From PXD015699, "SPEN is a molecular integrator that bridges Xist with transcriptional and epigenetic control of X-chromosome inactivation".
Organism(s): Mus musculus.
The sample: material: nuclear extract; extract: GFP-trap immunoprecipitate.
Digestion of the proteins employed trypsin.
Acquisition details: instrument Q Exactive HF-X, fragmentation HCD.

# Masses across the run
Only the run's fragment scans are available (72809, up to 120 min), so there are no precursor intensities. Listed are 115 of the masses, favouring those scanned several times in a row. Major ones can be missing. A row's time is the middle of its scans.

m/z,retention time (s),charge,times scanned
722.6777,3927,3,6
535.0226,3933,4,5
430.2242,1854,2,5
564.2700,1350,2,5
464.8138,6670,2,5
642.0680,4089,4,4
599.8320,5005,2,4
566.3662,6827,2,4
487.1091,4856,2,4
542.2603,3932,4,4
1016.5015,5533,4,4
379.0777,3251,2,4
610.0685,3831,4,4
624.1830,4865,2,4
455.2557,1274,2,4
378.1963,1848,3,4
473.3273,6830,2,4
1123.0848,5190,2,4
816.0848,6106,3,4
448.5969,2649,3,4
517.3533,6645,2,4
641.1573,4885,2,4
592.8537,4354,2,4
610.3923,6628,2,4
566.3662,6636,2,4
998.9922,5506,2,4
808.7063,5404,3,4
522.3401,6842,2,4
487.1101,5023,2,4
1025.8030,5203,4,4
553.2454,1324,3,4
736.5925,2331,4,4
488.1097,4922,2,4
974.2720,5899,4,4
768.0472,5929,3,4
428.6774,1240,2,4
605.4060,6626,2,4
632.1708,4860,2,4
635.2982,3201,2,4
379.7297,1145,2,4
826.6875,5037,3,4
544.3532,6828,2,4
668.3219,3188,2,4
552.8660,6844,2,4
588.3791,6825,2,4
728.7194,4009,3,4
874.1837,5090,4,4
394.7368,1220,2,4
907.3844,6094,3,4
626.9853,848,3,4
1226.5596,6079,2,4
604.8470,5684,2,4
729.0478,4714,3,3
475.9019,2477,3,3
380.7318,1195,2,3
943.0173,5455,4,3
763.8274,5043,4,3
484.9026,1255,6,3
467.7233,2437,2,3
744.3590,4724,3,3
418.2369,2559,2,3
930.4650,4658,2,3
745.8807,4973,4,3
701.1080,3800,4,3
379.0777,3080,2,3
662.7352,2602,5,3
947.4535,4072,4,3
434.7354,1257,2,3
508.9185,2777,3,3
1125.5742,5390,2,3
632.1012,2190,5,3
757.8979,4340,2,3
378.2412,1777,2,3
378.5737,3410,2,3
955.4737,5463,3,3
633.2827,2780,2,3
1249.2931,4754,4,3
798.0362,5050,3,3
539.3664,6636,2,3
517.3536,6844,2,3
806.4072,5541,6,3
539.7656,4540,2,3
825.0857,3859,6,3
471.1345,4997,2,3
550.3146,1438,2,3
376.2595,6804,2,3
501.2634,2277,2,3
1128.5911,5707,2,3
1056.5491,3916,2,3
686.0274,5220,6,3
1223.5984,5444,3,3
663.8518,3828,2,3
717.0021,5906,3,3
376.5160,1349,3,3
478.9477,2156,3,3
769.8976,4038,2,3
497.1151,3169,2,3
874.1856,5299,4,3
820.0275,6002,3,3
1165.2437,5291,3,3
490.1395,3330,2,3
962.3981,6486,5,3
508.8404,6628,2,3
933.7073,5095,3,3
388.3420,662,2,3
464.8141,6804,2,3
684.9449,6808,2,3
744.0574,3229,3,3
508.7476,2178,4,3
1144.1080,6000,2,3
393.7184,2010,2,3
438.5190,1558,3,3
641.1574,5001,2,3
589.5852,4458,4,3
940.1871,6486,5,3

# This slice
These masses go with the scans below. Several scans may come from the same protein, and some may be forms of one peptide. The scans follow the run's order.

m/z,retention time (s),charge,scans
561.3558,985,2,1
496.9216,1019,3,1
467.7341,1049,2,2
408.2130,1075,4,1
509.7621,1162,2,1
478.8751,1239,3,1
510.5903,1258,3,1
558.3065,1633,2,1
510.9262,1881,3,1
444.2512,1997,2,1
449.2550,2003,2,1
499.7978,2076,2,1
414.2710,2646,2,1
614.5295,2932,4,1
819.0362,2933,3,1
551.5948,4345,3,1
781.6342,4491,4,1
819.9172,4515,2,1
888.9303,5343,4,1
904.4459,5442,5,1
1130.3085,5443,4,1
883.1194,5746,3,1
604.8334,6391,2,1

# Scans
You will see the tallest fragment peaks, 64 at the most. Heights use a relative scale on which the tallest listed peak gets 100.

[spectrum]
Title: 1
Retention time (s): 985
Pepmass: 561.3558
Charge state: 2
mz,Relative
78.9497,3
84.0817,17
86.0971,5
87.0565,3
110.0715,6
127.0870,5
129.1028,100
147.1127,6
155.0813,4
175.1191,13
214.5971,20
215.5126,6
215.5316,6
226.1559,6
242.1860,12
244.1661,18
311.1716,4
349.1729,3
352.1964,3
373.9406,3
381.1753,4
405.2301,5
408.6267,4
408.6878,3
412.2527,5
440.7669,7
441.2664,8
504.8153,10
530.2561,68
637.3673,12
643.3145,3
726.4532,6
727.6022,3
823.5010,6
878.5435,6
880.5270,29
Fragment matches: y1 147.11, y2 244.17, y6 726.45, y7 823.50, y7^2+ 412.25, y8 880.53, y8^2+ 440.77, y9^2+ 504.82, b2 242.19, b8 878.54, y1-H2O 129.10, y2-H2O 226.16, internal GPPE 381.18, Imm-K-NH3 84.08, Imm-L/I 86.10
Assignment: LKGPPEKKPK
Estimated confidence: 98%
Also possible: nothing close
Source protein: Transcription initiation factor TFIID subunit 1 (Taf1, Q80UV9)

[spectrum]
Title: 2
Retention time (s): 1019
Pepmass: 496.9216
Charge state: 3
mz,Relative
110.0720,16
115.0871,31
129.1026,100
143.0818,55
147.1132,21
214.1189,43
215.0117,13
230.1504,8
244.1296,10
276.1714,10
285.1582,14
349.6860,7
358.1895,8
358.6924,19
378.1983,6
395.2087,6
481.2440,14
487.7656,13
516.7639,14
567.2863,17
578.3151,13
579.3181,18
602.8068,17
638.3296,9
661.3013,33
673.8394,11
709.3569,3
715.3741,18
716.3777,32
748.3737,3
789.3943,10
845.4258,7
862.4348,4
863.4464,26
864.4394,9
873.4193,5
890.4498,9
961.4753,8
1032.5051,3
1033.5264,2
Fragment matches: y8 661.30, y9 789.39, y9^2+ 395.21, y10 890.45, y11 961.48, y11^2+ 481.24, y12 1032.51, y12^2+ 516.76, y13^2+ 567.29, y14^2+ 602.81, y15^2+ 638.33, y16^2+ 673.84, y17^2+ 709.36, b2 143.08, b3 214.12, b4 285.16, y4-H2O 358.19, y10-NH3 873.42, a2 115.09, internal TK 230.15, internal AAT 244.13
Assignment: AAAAATAATKGNGGGSGR
Estimated confidence: 99%
Also possible: nothing close
Source protein: Very-long-chain (3R)-3-hydroxyacyl-CoA dehydratase 2 (Hacd2, Q9D3B1)

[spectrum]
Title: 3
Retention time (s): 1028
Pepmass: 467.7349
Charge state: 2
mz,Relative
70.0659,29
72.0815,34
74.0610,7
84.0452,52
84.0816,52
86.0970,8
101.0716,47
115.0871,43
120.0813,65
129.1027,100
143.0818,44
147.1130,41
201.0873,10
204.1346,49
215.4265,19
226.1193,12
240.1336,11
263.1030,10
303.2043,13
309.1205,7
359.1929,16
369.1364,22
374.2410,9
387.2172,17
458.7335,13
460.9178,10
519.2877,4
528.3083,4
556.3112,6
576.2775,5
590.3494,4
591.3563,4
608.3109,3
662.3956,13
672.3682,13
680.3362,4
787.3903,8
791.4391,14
Fragment matches: y1 147.11, y3 359.19, y6 672.37, y7 787.39, b2 263.10, b5 576.28, y1-H2O 129.10, precursor-H2O^2+ 458.73, Imm-P 70.07, Imm-Q-NH3 84.05, Imm-K-NH3 84.08, Imm-Q 101.07, Imm-F 120.08
Assignment: FDGKQPDK
Estimated confidence: 95%
Also possible: nothing close
Source protein: Retroelement silencing factor 1 (Resf1, Q5DTW7)

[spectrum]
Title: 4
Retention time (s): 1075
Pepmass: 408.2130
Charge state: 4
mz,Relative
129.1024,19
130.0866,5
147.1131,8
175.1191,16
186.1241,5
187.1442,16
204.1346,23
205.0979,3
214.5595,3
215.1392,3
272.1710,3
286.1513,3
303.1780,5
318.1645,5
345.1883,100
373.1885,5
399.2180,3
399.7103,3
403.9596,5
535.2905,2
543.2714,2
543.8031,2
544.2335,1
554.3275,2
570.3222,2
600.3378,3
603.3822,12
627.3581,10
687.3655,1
Fragment matches: y1 175.12, y2 303.18, y8^2+ 543.80, b2 286.15, b4 544.23, b8^2+ 543.27, y8-NH3^2+ 535.29, precursor-NH3^4+ 403.96
Assignment: EREEQERKELQR
Estimated confidence: 90%
Also possible: nothing close
Source protein: Transcription initiation factor TFIID subunit 1 (Taf1, Q80UV9)

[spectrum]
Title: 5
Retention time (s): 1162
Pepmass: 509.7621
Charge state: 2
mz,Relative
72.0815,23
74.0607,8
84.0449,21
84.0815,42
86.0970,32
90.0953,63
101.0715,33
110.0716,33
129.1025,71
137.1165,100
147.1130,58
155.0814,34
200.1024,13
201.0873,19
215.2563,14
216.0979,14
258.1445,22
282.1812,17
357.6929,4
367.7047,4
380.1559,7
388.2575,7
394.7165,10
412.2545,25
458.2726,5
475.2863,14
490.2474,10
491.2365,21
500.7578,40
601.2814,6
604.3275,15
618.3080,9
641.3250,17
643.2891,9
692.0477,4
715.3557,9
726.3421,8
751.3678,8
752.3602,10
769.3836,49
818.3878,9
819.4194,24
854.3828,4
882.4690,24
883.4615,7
Fragment matches: y1 147.11, y3 388.26, y4 475.29, y5 604.33, y7 819.42, b2 200.10, y1-H2O 129.10, y2-NH3 258.14, y6-NH3 715.36, y6-H2O^2+ 357.69, b7-H2O 726.34, a1 101.07, precursor-H2O^2+ 500.76, Imm-E-H2O 84.04, Imm-K-NH3 84.08, Imm-L/I 86.10
Assignment: QASQESLQK
Estimated confidence: 99%
Also possible: nothing close
Source protein: Retroelement silencing factor 1 (Resf1, Q5DTW7)

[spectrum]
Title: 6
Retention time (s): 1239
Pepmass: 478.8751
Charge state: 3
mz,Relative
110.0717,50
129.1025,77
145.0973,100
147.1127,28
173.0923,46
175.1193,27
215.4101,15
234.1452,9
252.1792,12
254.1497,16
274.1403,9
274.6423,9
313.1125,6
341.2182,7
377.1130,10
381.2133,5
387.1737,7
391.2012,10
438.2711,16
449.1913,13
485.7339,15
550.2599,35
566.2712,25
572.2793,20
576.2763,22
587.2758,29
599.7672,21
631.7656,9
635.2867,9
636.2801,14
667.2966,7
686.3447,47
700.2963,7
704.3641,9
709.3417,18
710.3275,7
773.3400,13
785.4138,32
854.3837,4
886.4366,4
Fragment matches: y1 175.12, y5 636.28, y6 773.34, y6^2+ 387.17, y7 886.44, y10^2+ 631.77, y11^2+ 667.30, b2 173.09, y5-CH4SO 572.28, y6-CH4SO 709.34, y10-CH4SO^2+ 599.77, y11-CH4SO^2+ 635.29, a2 145.10, internal NDM(+15.99) 377.11, Imm-H 110.07
Assignment: TANDM(+15.99)IHAENM(+15.99)R
Estimated confidence: 99%
Also possible: nothing close
Source protein: Moesin (Msn, P26041)

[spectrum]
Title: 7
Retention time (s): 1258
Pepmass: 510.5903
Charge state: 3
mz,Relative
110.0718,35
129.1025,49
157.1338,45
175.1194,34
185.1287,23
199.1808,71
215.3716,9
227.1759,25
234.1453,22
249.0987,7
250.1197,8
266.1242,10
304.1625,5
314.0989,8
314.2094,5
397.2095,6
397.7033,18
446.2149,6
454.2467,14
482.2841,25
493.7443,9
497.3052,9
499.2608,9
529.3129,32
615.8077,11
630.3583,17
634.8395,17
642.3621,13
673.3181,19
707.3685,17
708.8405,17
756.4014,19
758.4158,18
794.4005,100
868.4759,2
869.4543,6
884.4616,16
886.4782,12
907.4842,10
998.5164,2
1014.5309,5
Fragment matches: y1 175.12, y2 304.16, y4 529.31, y5 630.36, y6 758.42, y7 886.48, y8 1014.53, y10^2+ 615.81, y11^2+ 673.32, y12^2+ 708.84, b2 185.13, y7-NH3 869.45, y8-NH3^2+ 499.26, a2 157.13
Assignment: LADSEQQQTPKER
Estimated confidence: 99%
Also possible: nothing close
Source protein: DNA-3-methyladenine glycosylase (Mpg, Q04841)

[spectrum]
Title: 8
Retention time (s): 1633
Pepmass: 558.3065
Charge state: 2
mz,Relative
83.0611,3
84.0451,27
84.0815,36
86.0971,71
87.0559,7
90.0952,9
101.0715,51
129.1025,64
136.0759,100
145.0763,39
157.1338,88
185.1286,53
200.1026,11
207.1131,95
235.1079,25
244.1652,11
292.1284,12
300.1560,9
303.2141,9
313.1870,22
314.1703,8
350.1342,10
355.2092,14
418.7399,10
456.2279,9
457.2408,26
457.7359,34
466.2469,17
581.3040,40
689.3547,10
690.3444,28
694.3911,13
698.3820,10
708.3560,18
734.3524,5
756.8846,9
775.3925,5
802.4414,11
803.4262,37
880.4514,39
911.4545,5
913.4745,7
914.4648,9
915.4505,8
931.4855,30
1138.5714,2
Fragment matches: y2 303.21, y5 689.35, y6 802.44, y7 931.49, y7^2+ 466.25, b2 185.13, b3 314.17, y1-H2O 129.10, y7-H2O 913.47, y7-NH3 914.46, y7-H2O^2+ 457.24, y7-NH3^2+ 457.74, a2 157.13, Imm-E-H2O 84.05, Imm-K-NH3 84.08, Imm-L/I 86.10, Imm-Q 101.07
Assignment: ALELEQERK
Estimated confidence: 55%
Also possible: nothing close
Source protein: Moesin (Msn, P26041), if the peptide is right

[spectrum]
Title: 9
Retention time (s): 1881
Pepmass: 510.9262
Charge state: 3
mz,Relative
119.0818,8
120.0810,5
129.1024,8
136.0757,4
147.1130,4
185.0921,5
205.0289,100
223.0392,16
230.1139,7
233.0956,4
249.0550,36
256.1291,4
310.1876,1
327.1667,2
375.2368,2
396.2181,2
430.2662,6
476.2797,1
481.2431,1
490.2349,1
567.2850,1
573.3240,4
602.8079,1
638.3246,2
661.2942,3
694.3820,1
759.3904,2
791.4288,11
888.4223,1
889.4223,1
Compared with scan 2, the neutral mass is about 42.01 Da heavier. Shared peaks include that scan's y8, y11^2+, y13^2+, y14^2+ and y15^2+. Moved by the same mass: scan 2's b2 to 185.09, b3 to 256.13, b4 to 327.17.
Fragment matches: y6 490.23, y8 661.29, y11^2+ 481.24, y13^2+ 567.29, y14^2+ 602.81, y15^2+ 638.32, b2 185.09, b3 256.13, b4 327.17
Assignment: (+42.01)-AAAAATAATKGNGGGSGR
Estimated confidence: 90%
Also possible: nothing close
Source protein: Very-long-chain (3R)-3-hydroxyacyl-CoA dehydratase 2 (Hacd2, Q9D3B1)

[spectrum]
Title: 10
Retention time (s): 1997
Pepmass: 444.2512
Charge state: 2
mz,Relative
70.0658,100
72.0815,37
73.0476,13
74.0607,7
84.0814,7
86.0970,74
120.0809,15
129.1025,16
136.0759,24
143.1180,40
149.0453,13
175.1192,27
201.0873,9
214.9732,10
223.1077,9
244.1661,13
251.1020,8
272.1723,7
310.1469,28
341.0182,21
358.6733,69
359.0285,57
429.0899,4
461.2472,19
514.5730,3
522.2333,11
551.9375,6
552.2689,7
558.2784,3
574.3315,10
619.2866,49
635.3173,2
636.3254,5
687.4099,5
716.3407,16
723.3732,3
Fragment matches: y1 175.12, y4 461.25, y5 574.33, y6 687.41, b2 201.09, Imm-L/I 86.10
Assignment: EALLQASR
Estimated confidence: 95%
Also possible: nothing close
Source protein: Moesin (Msn, P26041)

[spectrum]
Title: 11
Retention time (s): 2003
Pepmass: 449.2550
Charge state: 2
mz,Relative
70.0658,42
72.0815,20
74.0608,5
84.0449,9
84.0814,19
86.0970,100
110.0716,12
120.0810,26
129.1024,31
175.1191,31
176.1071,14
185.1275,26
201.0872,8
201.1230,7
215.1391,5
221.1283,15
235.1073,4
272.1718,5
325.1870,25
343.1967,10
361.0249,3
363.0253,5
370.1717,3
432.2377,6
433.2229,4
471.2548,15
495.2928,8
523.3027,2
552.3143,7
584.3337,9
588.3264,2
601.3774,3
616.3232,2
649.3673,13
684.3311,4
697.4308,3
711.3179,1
Against scan 10, this peptide measures about 10.01 Da heavier. The peaks in common include that scan's b2. Moved by the same mass: that scan's y1 to 185.13, y4 to 471.25, y5 to 584.33, y6 to 697.43.
Fragment matches: y1 185.13, y3 343.20, y4 471.25, y5 584.33, y6 697.43, b2 201.09, y3-H2O 325.19, Imm-E-H2O 84.04, Imm-L/I 86.10
Assignment: EALLQASR(+10.01)
Estimated confidence: 99%
Also possible: nothing close
Source protein: Moesin (Msn, P26041)

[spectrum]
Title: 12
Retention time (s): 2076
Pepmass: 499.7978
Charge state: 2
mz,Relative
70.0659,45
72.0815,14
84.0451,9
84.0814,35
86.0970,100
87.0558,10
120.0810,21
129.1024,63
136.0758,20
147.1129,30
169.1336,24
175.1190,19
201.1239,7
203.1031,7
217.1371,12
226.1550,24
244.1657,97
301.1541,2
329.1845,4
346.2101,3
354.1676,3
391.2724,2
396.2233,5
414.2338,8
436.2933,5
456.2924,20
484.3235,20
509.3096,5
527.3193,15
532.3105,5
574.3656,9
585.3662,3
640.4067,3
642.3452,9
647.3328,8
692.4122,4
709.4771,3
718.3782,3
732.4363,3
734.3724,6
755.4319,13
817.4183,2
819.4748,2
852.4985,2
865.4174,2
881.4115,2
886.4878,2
Fragment matches: y1 147.11, y2 244.17, y5 585.37, b4 414.23, b5 527.32, b6 640.41, b7 755.43, b8 852.50, y1-H2O 129.10, b4-H2O 396.22, b5-H2O 509.31, a2 201.12, Imm-P 70.07, Imm-K-NH3 84.08, Imm-L/I 86.10
Assignment: LDGKLIDPK
Estimated confidence: 95%
Also possible: nothing close
Source protein: Heterogeneous nuclear ribonucleoprotein D-like (Hnrnpdl, Q9Z130)
Probably co-isolated: KPPLLNNADSVQAK (3+, m/z 498.95): b2 226.16, y3 346.21, b4 436.29, y5 532.31, y6 647.33, y7 718.38

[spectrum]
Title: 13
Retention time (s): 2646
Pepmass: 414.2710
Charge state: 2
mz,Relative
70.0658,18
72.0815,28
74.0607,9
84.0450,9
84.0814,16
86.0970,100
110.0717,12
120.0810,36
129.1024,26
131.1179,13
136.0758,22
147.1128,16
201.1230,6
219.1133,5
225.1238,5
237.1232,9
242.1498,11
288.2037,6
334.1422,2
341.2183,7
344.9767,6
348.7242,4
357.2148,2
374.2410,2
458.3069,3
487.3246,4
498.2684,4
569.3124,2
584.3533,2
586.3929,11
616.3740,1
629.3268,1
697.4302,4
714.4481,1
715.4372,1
Fragment matches: y1 147.11, y3 374.24, y4 487.32, y5 586.39, y6 714.45, b2 242.15, b3 341.22, y1-H2O 129.10, y3-NH3 357.21, y6-NH3 697.43, b2-NH3 225.12, Imm-V 72.08, Imm-Q-NH3 84.05, Imm-K-NH3 84.08, Imm-L/I 86.10
Assignment: LQVLQVK
Estimated confidence: 99%
Also possible: nothing close
Source protein: ATPase family gene 2 protein homolog A (Afg2a, Q3UMC0)

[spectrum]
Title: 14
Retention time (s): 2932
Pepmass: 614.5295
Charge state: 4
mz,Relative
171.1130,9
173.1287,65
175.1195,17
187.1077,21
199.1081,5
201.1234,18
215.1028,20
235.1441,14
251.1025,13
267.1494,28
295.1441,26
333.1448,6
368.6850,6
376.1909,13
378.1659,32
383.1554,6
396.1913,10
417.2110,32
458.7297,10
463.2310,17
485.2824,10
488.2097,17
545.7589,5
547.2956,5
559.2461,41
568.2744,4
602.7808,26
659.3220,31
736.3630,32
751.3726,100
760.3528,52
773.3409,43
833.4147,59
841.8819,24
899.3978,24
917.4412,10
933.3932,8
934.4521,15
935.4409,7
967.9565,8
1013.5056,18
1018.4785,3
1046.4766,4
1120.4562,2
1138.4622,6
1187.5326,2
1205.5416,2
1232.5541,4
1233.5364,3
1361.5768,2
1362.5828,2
Fragment matches: y1 175.12, y4 547.30, y9^2+ 545.76, y10^2+ 602.78, y11^2+ 659.32, y13^2+ 760.35, y14^2+ 841.88, y15^2+ 899.40, b4 488.21, b5 559.25, b7 773.34, b10 1138.46, y10-NH3 1187.53, b7-H2O^2+ 378.17, b10-H2O 1120.46, b11-H2O 1233.54
Assignment: SREDAVDYSDINEVAEDESRR
Estimated confidence: 99%
Also possible: nothing close
Source protein: Transcription initiation factor TFIID subunit 1 (Taf1, Q80UV9)

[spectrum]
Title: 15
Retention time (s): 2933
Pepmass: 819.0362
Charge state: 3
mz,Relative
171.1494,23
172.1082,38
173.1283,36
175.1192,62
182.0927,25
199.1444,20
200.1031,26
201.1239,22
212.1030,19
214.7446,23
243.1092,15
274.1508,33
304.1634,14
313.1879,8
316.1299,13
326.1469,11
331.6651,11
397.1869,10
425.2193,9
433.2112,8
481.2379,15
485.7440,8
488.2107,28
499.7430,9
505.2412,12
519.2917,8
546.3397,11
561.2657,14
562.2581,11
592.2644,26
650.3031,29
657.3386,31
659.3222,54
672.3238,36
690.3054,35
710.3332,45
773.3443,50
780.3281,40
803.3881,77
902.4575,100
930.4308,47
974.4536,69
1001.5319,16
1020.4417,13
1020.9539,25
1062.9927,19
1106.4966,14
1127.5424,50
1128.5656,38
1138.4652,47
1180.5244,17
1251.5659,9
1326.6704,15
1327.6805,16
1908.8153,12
The same neutral mass as scan 14, at another charge and at about the same time. The peaks in common include scan 14's b4, b7, b10, y1 and y11^2+.
Fragment matches: y1 175.12, y4^2+ 274.15, y5^2+ 331.67, y8^2+ 481.24, y11^2+ 659.32, y19^2+ 1106.50, b4 488.21, b7 773.34, b10 1138.47, b17 1908.82
Assignment: SREDAVDYSDINEVAEDESRR
Estimated confidence: 90%
Also possible: nothing close
Source protein: Transcription initiation factor TFIID subunit 1 (Taf1, Q80UV9)
Probably co-isolated: VVNQGTGKDLDPNNVVIEQEER (3+, m/z 818.41): b2 199.14, y2 304.16, b3 313.19, y4 561.27, y5 690.31, y6 803.39, y7 902.46, y8 1001.53, y11 1326.67

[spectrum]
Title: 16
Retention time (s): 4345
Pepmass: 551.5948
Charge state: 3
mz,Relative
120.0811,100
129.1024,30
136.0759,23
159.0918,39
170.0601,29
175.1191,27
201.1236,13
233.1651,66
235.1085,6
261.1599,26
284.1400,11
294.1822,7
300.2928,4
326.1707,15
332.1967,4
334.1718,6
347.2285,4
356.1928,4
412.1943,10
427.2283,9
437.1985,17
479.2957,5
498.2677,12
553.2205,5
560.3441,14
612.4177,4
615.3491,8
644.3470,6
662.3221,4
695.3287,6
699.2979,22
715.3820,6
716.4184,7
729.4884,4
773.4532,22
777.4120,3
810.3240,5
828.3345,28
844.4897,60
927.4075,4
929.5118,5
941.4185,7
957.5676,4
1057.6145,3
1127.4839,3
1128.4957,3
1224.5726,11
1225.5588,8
Fragment matches: y1 175.12, y3 437.20, y5 699.30, y6 828.33, y7 941.42, y8 1127.48, y9 1224.57, y6-H2O 810.32, b3-NH3 412.19, b5-NH3 695.33, Imm-F 120.08, Imm-W 159.09, y8 M+1 1128.50
Assignment: WNKPWIEFDMMR
Estimated confidence: 99%
Also possible: nothing close
Source protein: Large ribosomal subunit protein bL19m (Mrpl19, Q9D338)

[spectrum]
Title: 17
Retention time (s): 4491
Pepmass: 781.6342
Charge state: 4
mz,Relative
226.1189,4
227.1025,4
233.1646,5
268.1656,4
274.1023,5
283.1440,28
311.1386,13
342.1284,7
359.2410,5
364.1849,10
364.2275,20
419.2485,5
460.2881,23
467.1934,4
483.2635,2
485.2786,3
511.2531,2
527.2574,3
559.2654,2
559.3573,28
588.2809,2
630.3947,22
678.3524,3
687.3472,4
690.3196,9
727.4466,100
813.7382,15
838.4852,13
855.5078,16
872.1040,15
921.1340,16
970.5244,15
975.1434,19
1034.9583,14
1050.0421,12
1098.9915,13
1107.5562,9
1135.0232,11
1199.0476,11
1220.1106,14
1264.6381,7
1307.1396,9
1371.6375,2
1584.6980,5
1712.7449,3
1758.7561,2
Fragment matches: y3 359.24, y4 460.29, y5 559.36, y6 630.39, y7 727.45, y7^2+ 364.23, y8 855.51, y9 970.52, y22^2+ 1220.11, y22^3+ 813.74, y24^2+ 1307.14, y26^3+ 975.14, b3 364.18, b4 511.25, b20^2+ 1135.02, b21^2+ 1199.05, y8-NH3 838.49, y8-H2O^2+ 419.25, a4 483.26, internal QP 226.12, internal PE 227.10, internal LGP 268.17, internal YF-CO 283.14, internal YF 311.14, internal PED 342.13
Assignment: SIYFSSPEDHSGRLGPEFFDQPAVTLAR
Estimated confidence: 90%
Also possible: nothing close
Source protein: DNA-3-methyladenine glycosylase (Mpg, Q04841)

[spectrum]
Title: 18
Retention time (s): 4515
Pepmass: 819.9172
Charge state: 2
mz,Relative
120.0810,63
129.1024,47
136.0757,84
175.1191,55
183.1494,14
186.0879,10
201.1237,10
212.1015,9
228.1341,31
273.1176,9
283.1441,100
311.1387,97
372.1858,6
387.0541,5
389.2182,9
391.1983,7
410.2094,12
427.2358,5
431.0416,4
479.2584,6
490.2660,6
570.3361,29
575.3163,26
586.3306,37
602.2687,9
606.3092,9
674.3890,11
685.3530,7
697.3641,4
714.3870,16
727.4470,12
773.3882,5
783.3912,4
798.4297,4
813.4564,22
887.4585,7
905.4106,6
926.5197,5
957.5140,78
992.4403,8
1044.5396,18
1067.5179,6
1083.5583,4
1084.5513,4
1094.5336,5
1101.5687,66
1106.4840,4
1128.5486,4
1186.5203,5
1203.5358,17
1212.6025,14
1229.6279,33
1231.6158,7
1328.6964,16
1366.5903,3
Fragment matches: y1 175.12, y3 389.22, y5 575.32, y6 674.39, y8 957.51, y8^2+ 479.26, y9 1044.54, y10 1101.57, y11 1229.63, y12 1328.70, b2 311.14, b3 410.21, y2-NH3 273.12, y3-NH3 372.19, y10-H2O 1083.56, y10-NH3 1084.55, y11-NH3 1212.60, y11-H2O^2+ 606.31, a2 283.14, internal QG 186.09, internal VQ 228.13, internal YVQ 391.20, Imm-F 120.08, Imm-Y 136.08
Assignment: FYVQGSPWVSVVDR
Estimated confidence: 99%
Also possible: nothing close
Source protein: DNA-3-methyladenine glycosylase (Mpg, Q04841)

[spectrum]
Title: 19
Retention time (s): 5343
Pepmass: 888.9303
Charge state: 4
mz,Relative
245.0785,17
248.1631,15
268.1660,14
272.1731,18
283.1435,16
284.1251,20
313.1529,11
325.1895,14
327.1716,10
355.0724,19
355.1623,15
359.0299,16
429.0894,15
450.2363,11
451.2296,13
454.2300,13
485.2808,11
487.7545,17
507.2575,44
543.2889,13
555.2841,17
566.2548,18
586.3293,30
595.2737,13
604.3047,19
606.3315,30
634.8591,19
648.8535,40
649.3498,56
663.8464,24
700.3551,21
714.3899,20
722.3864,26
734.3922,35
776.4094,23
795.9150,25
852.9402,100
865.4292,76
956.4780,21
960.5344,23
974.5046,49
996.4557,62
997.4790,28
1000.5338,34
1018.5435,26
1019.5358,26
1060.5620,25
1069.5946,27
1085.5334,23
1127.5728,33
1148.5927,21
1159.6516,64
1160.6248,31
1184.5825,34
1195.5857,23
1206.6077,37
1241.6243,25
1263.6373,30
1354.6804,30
Fragment matches: y2 248.16, y4 450.24, y5 507.26, y6 606.33, y7 734.39, y8 865.43, y9 996.46, y11 1206.61, y12 1263.64, b3 327.17, b5 555.28, b9 956.48, b12 1241.62, b13 1354.68, internal GPL 268.17, internal PQDL 454.23, internal PLMMQV 700.36
Assignment: TPQDLTGKDGDLILAEYSEENGPLMMQVGMATK
Estimated confidence: 90%
Also possible: nothing close
Source protein: Transcription initiation factor TFIID subunit 1 (Taf1, Q80UV9)

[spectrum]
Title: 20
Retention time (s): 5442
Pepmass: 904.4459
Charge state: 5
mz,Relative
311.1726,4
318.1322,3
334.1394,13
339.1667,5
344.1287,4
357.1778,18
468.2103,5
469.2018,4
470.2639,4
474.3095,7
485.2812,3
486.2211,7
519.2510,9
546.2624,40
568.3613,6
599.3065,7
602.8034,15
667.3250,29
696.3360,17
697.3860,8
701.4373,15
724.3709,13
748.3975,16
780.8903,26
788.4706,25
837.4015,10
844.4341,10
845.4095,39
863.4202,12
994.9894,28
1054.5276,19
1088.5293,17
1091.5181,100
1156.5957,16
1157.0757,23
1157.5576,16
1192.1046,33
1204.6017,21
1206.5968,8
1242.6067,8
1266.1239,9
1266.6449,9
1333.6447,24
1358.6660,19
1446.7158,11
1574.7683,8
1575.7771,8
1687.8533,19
Fragment matches: y4 519.25, y6 748.40, y7 863.42, y9 1091.52, y9^2+ 546.26, y10 1204.60, y10^2+ 602.80, y11 1333.64, y11^2+ 667.33, y13^2+ 780.89, y14^2+ 845.41, y17^2+ 994.99, b4 474.31, b7 701.44, b8 788.47, b14 1446.72, b15 1574.77, b16 1687.85, b16^2+ 844.43, b19^2+ 1054.53, b22^2+ 1192.10, b25^2+ 1358.67, internal TSE 318.13, internal FGE 334.14, internal IEN-H2O 339.17, internal PMD 344.13, internal IEN 357.18, internal IENI 470.26, internal EIEN 486.22, b15 M+1 1575.78
Assignment: KVFVGGLSPDTSEEQIKEYFGAFGEIENIELPMDTKTNER
Estimated confidence: 90%
Also possible: nothing close
Source protein: Heterogeneous nuclear ribonucleoprotein D-like (Hnrnpdl, Q9Z130)

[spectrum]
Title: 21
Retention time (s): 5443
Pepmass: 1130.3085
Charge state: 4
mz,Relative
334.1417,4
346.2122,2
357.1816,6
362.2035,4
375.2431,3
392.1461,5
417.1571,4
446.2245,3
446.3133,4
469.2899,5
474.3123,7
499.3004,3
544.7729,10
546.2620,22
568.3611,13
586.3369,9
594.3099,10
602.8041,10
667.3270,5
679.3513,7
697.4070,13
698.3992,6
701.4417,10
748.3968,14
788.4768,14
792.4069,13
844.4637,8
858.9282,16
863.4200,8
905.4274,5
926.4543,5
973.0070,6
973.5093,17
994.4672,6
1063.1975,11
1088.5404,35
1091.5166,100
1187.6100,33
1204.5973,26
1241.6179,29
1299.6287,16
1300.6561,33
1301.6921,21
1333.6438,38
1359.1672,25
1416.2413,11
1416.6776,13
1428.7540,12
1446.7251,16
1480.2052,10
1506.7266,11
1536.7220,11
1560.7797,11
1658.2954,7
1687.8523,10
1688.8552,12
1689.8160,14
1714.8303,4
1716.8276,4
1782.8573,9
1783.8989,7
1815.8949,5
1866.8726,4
The same neutral mass as scan 20, in a different charge state and at about the same time. Shared peaks include scan 20's y6, y7, y9, y9^2+, y10, y10^2+, y11 and y11^2+.
Fragment matches: y6 748.40, y7 863.42, y8 994.47, y9 1091.52, y9^2+ 546.26, y10 1204.60, y10^2+ 602.80, y11 1333.64, y11^2+ 667.33, y13 1560.78, y14 1689.82, b3 375.24, b4 474.31, b7 701.44, b8 788.48, b14 1446.73, b16 1687.85, b18^2+ 973.01, b28^2+ 1536.72, b13-NH3 1300.66, a4 446.31, internal FGE 334.14, internal VFV 346.21, internal DTKT 446.22, b16 M+1 1688.86
Assignment: KVFVGGLSPDTSEEQIKEYFGAFGEIENIELPMDTKTNER
Estimated confidence: 90%
Also possible: nothing close
Source protein: Heterogeneous nuclear ribonucleoprotein D-like (Hnrnpdl, Q9Z130)

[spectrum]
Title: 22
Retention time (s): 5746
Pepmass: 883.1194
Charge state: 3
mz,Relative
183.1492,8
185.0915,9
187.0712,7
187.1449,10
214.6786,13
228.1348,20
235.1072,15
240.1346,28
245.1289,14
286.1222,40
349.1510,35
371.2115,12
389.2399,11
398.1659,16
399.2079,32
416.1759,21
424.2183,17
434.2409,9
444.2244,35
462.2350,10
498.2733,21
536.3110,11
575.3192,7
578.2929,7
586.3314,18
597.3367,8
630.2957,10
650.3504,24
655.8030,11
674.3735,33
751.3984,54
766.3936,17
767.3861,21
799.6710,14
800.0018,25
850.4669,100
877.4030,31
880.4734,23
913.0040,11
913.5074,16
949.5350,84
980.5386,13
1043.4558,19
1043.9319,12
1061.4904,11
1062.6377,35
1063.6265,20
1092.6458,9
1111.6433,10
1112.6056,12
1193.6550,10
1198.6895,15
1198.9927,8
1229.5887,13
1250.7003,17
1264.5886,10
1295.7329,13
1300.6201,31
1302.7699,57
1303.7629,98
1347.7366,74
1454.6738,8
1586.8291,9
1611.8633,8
Fragment matches: y3 389.24, y4 536.31, y5 650.35, y6 751.40, y7 850.47, y8 949.54, y9 1062.64, y10 1193.66, y10^2+ 597.34, y11 1250.70, y12 1347.74, y12^2+ 674.37, b9 877.40, b11 1061.49, b13 1229.59, b14 1300.62, b16 1454.67, b5-H2O 416.18, internal PS 185.09, internal PAA 240.13, internal PF 245.13, internal PGM 286.12, internal PGML 399.21, internal PSPAA 424.22, internal PFAQ 444.22, internal VTNF 462.24, internal PGMLV 498.27
Assignment: SGTSTPFAQPSPAAPGMLVVTNFLEK
Estimated confidence: 99%
Also possible: nothing close
Source protein: ATPase family gene 2 protein homolog A (Afg2a, Q3UMC0)

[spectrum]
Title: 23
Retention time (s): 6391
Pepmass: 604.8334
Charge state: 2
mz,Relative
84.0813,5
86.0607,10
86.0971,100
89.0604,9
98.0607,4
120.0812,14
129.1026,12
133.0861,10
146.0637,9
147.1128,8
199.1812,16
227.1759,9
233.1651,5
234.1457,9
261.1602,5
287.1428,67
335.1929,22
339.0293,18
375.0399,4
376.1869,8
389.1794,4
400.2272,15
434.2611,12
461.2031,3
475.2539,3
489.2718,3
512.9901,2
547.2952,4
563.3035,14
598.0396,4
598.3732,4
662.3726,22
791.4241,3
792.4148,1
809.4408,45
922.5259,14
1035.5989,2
Fragment matches: y1 147.11, y2 234.15, y3 335.19, y4 434.26, y5 563.30, y6 662.37, y7 809.44, y8 922.53, b2 287.14, b3 400.23, b4 547.30, y1-H2O 129.10, y7-H2O 791.42, y7-NH3 792.41, a1 146.06, internal LL-CO 199.18, internal LL 227.18, internal LF-CO 233.17, internal LF 261.16, internal FVE 376.19, internal FVEV 475.25, internal LFVE 489.27, Imm-K-NH3 84.08, Imm-L/I 86.10, Imm-F 120.08
Assignment: (+42.01)-MLLFVEVTSK
Estimated confidence: 99%
Also possible: nothing close
Source protein: La-related protein 4 (Larp4, Q8BWW4)

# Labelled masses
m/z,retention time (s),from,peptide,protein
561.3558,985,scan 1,LKGPPEKKPK,Taf1
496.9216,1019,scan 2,AAAAATAATKGNGGGSGR,Hacd2
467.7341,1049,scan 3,FDGKQPDK,Resf1
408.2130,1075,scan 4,EREEQERKELQR,Taf1
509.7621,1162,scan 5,QASQESLQK,Resf1
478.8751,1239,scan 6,TANDM(+15.99)IHAENM(+15.99)R,Msn
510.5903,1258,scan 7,LADSEQQQTPKER,Mpg
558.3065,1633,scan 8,ALELEQERK (uncertain),"Msn, if the peptide is right"
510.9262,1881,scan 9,(+42.01)-AAAAATAATKGNGGGSGR,Hacd2
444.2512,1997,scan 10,EALLQASR,Msn
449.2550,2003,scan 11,EALLQASR(+10.01),Msn
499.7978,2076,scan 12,LDGKLIDPK,Hnrnpdl
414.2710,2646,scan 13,LQVLQVK,Afg2a
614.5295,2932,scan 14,SREDAVDYSDINEVAEDESRR,Taf1
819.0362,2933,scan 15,SREDAVDYSDINEVAEDESRR,Taf1
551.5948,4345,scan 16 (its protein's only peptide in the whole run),WNKPWIEFDMMR,Mrpl19 (rests on one peptide)
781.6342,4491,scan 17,SIYFSSPEDHSGRLGPEFFDQPAVTLAR,Mpg
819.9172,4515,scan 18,FYVQGSPWVSVVDR,Mpg
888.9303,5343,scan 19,TPQDLTGKDGDLILAEYSEENGPLMMQVGMATK,Taf1
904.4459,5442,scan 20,KVFVGGLSPDTSEEQIKEYFGAFGEIENIELPMDTKTNER,Hnrnpdl
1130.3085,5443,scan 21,KVFVGGLSPDTSEEQIKEYFGAFGEIENIELPMDTKTNER,Hnrnpdl
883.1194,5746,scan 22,SGTSTPFAQPSPAAPGMLVVTNFLEK,Afg2a
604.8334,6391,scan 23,(+42.01)-MLLFVEVTSK,Larp4

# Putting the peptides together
- Scans 1, 4, 14, 15 and 19: 4 peptides of Transcription initiation factor TFIID subunit 1 (Taf1, Q80UV9). These scans cover residues 103-123, 688-720, 1141-1152 and 1264-1273 of its 1891 residues.
- Scans 3 and 5: 2 peptides of Retroelement silencing factor 1 (Resf1, Q5DTW7). These scans cover residues 1100-1108 and 1327-1334 of its 1521 residues.
- Scans 6, 10 and 11: 2 peptides of Moesin (Msn, P26041). These scans cover residues 401-408 and 539-550 of its 577 residues. Scan 8 may belong here too.
- Scans 7, 17 and 18: 3 peptides of DNA-3-methyladenine glycosylase (Mpg, Q04841). These scans cover residues 71-83, 93-120 and 298-311 of its 333 residues.
- Scans 12, 20 and 21: 2 peptides of Heterogeneous nuclear ribonucleoprotein D-like (Hnrnpdl, Q9Z130). These scans cover residues 94-102 and 115-154 of its 301 residues.
- Scans 13 and 22: 2 peptides of ATPase family gene 2 protein homolog A (Afg2a, Q3UMC0). These scans cover residues 28-53 and 189-195 of its 893 residues.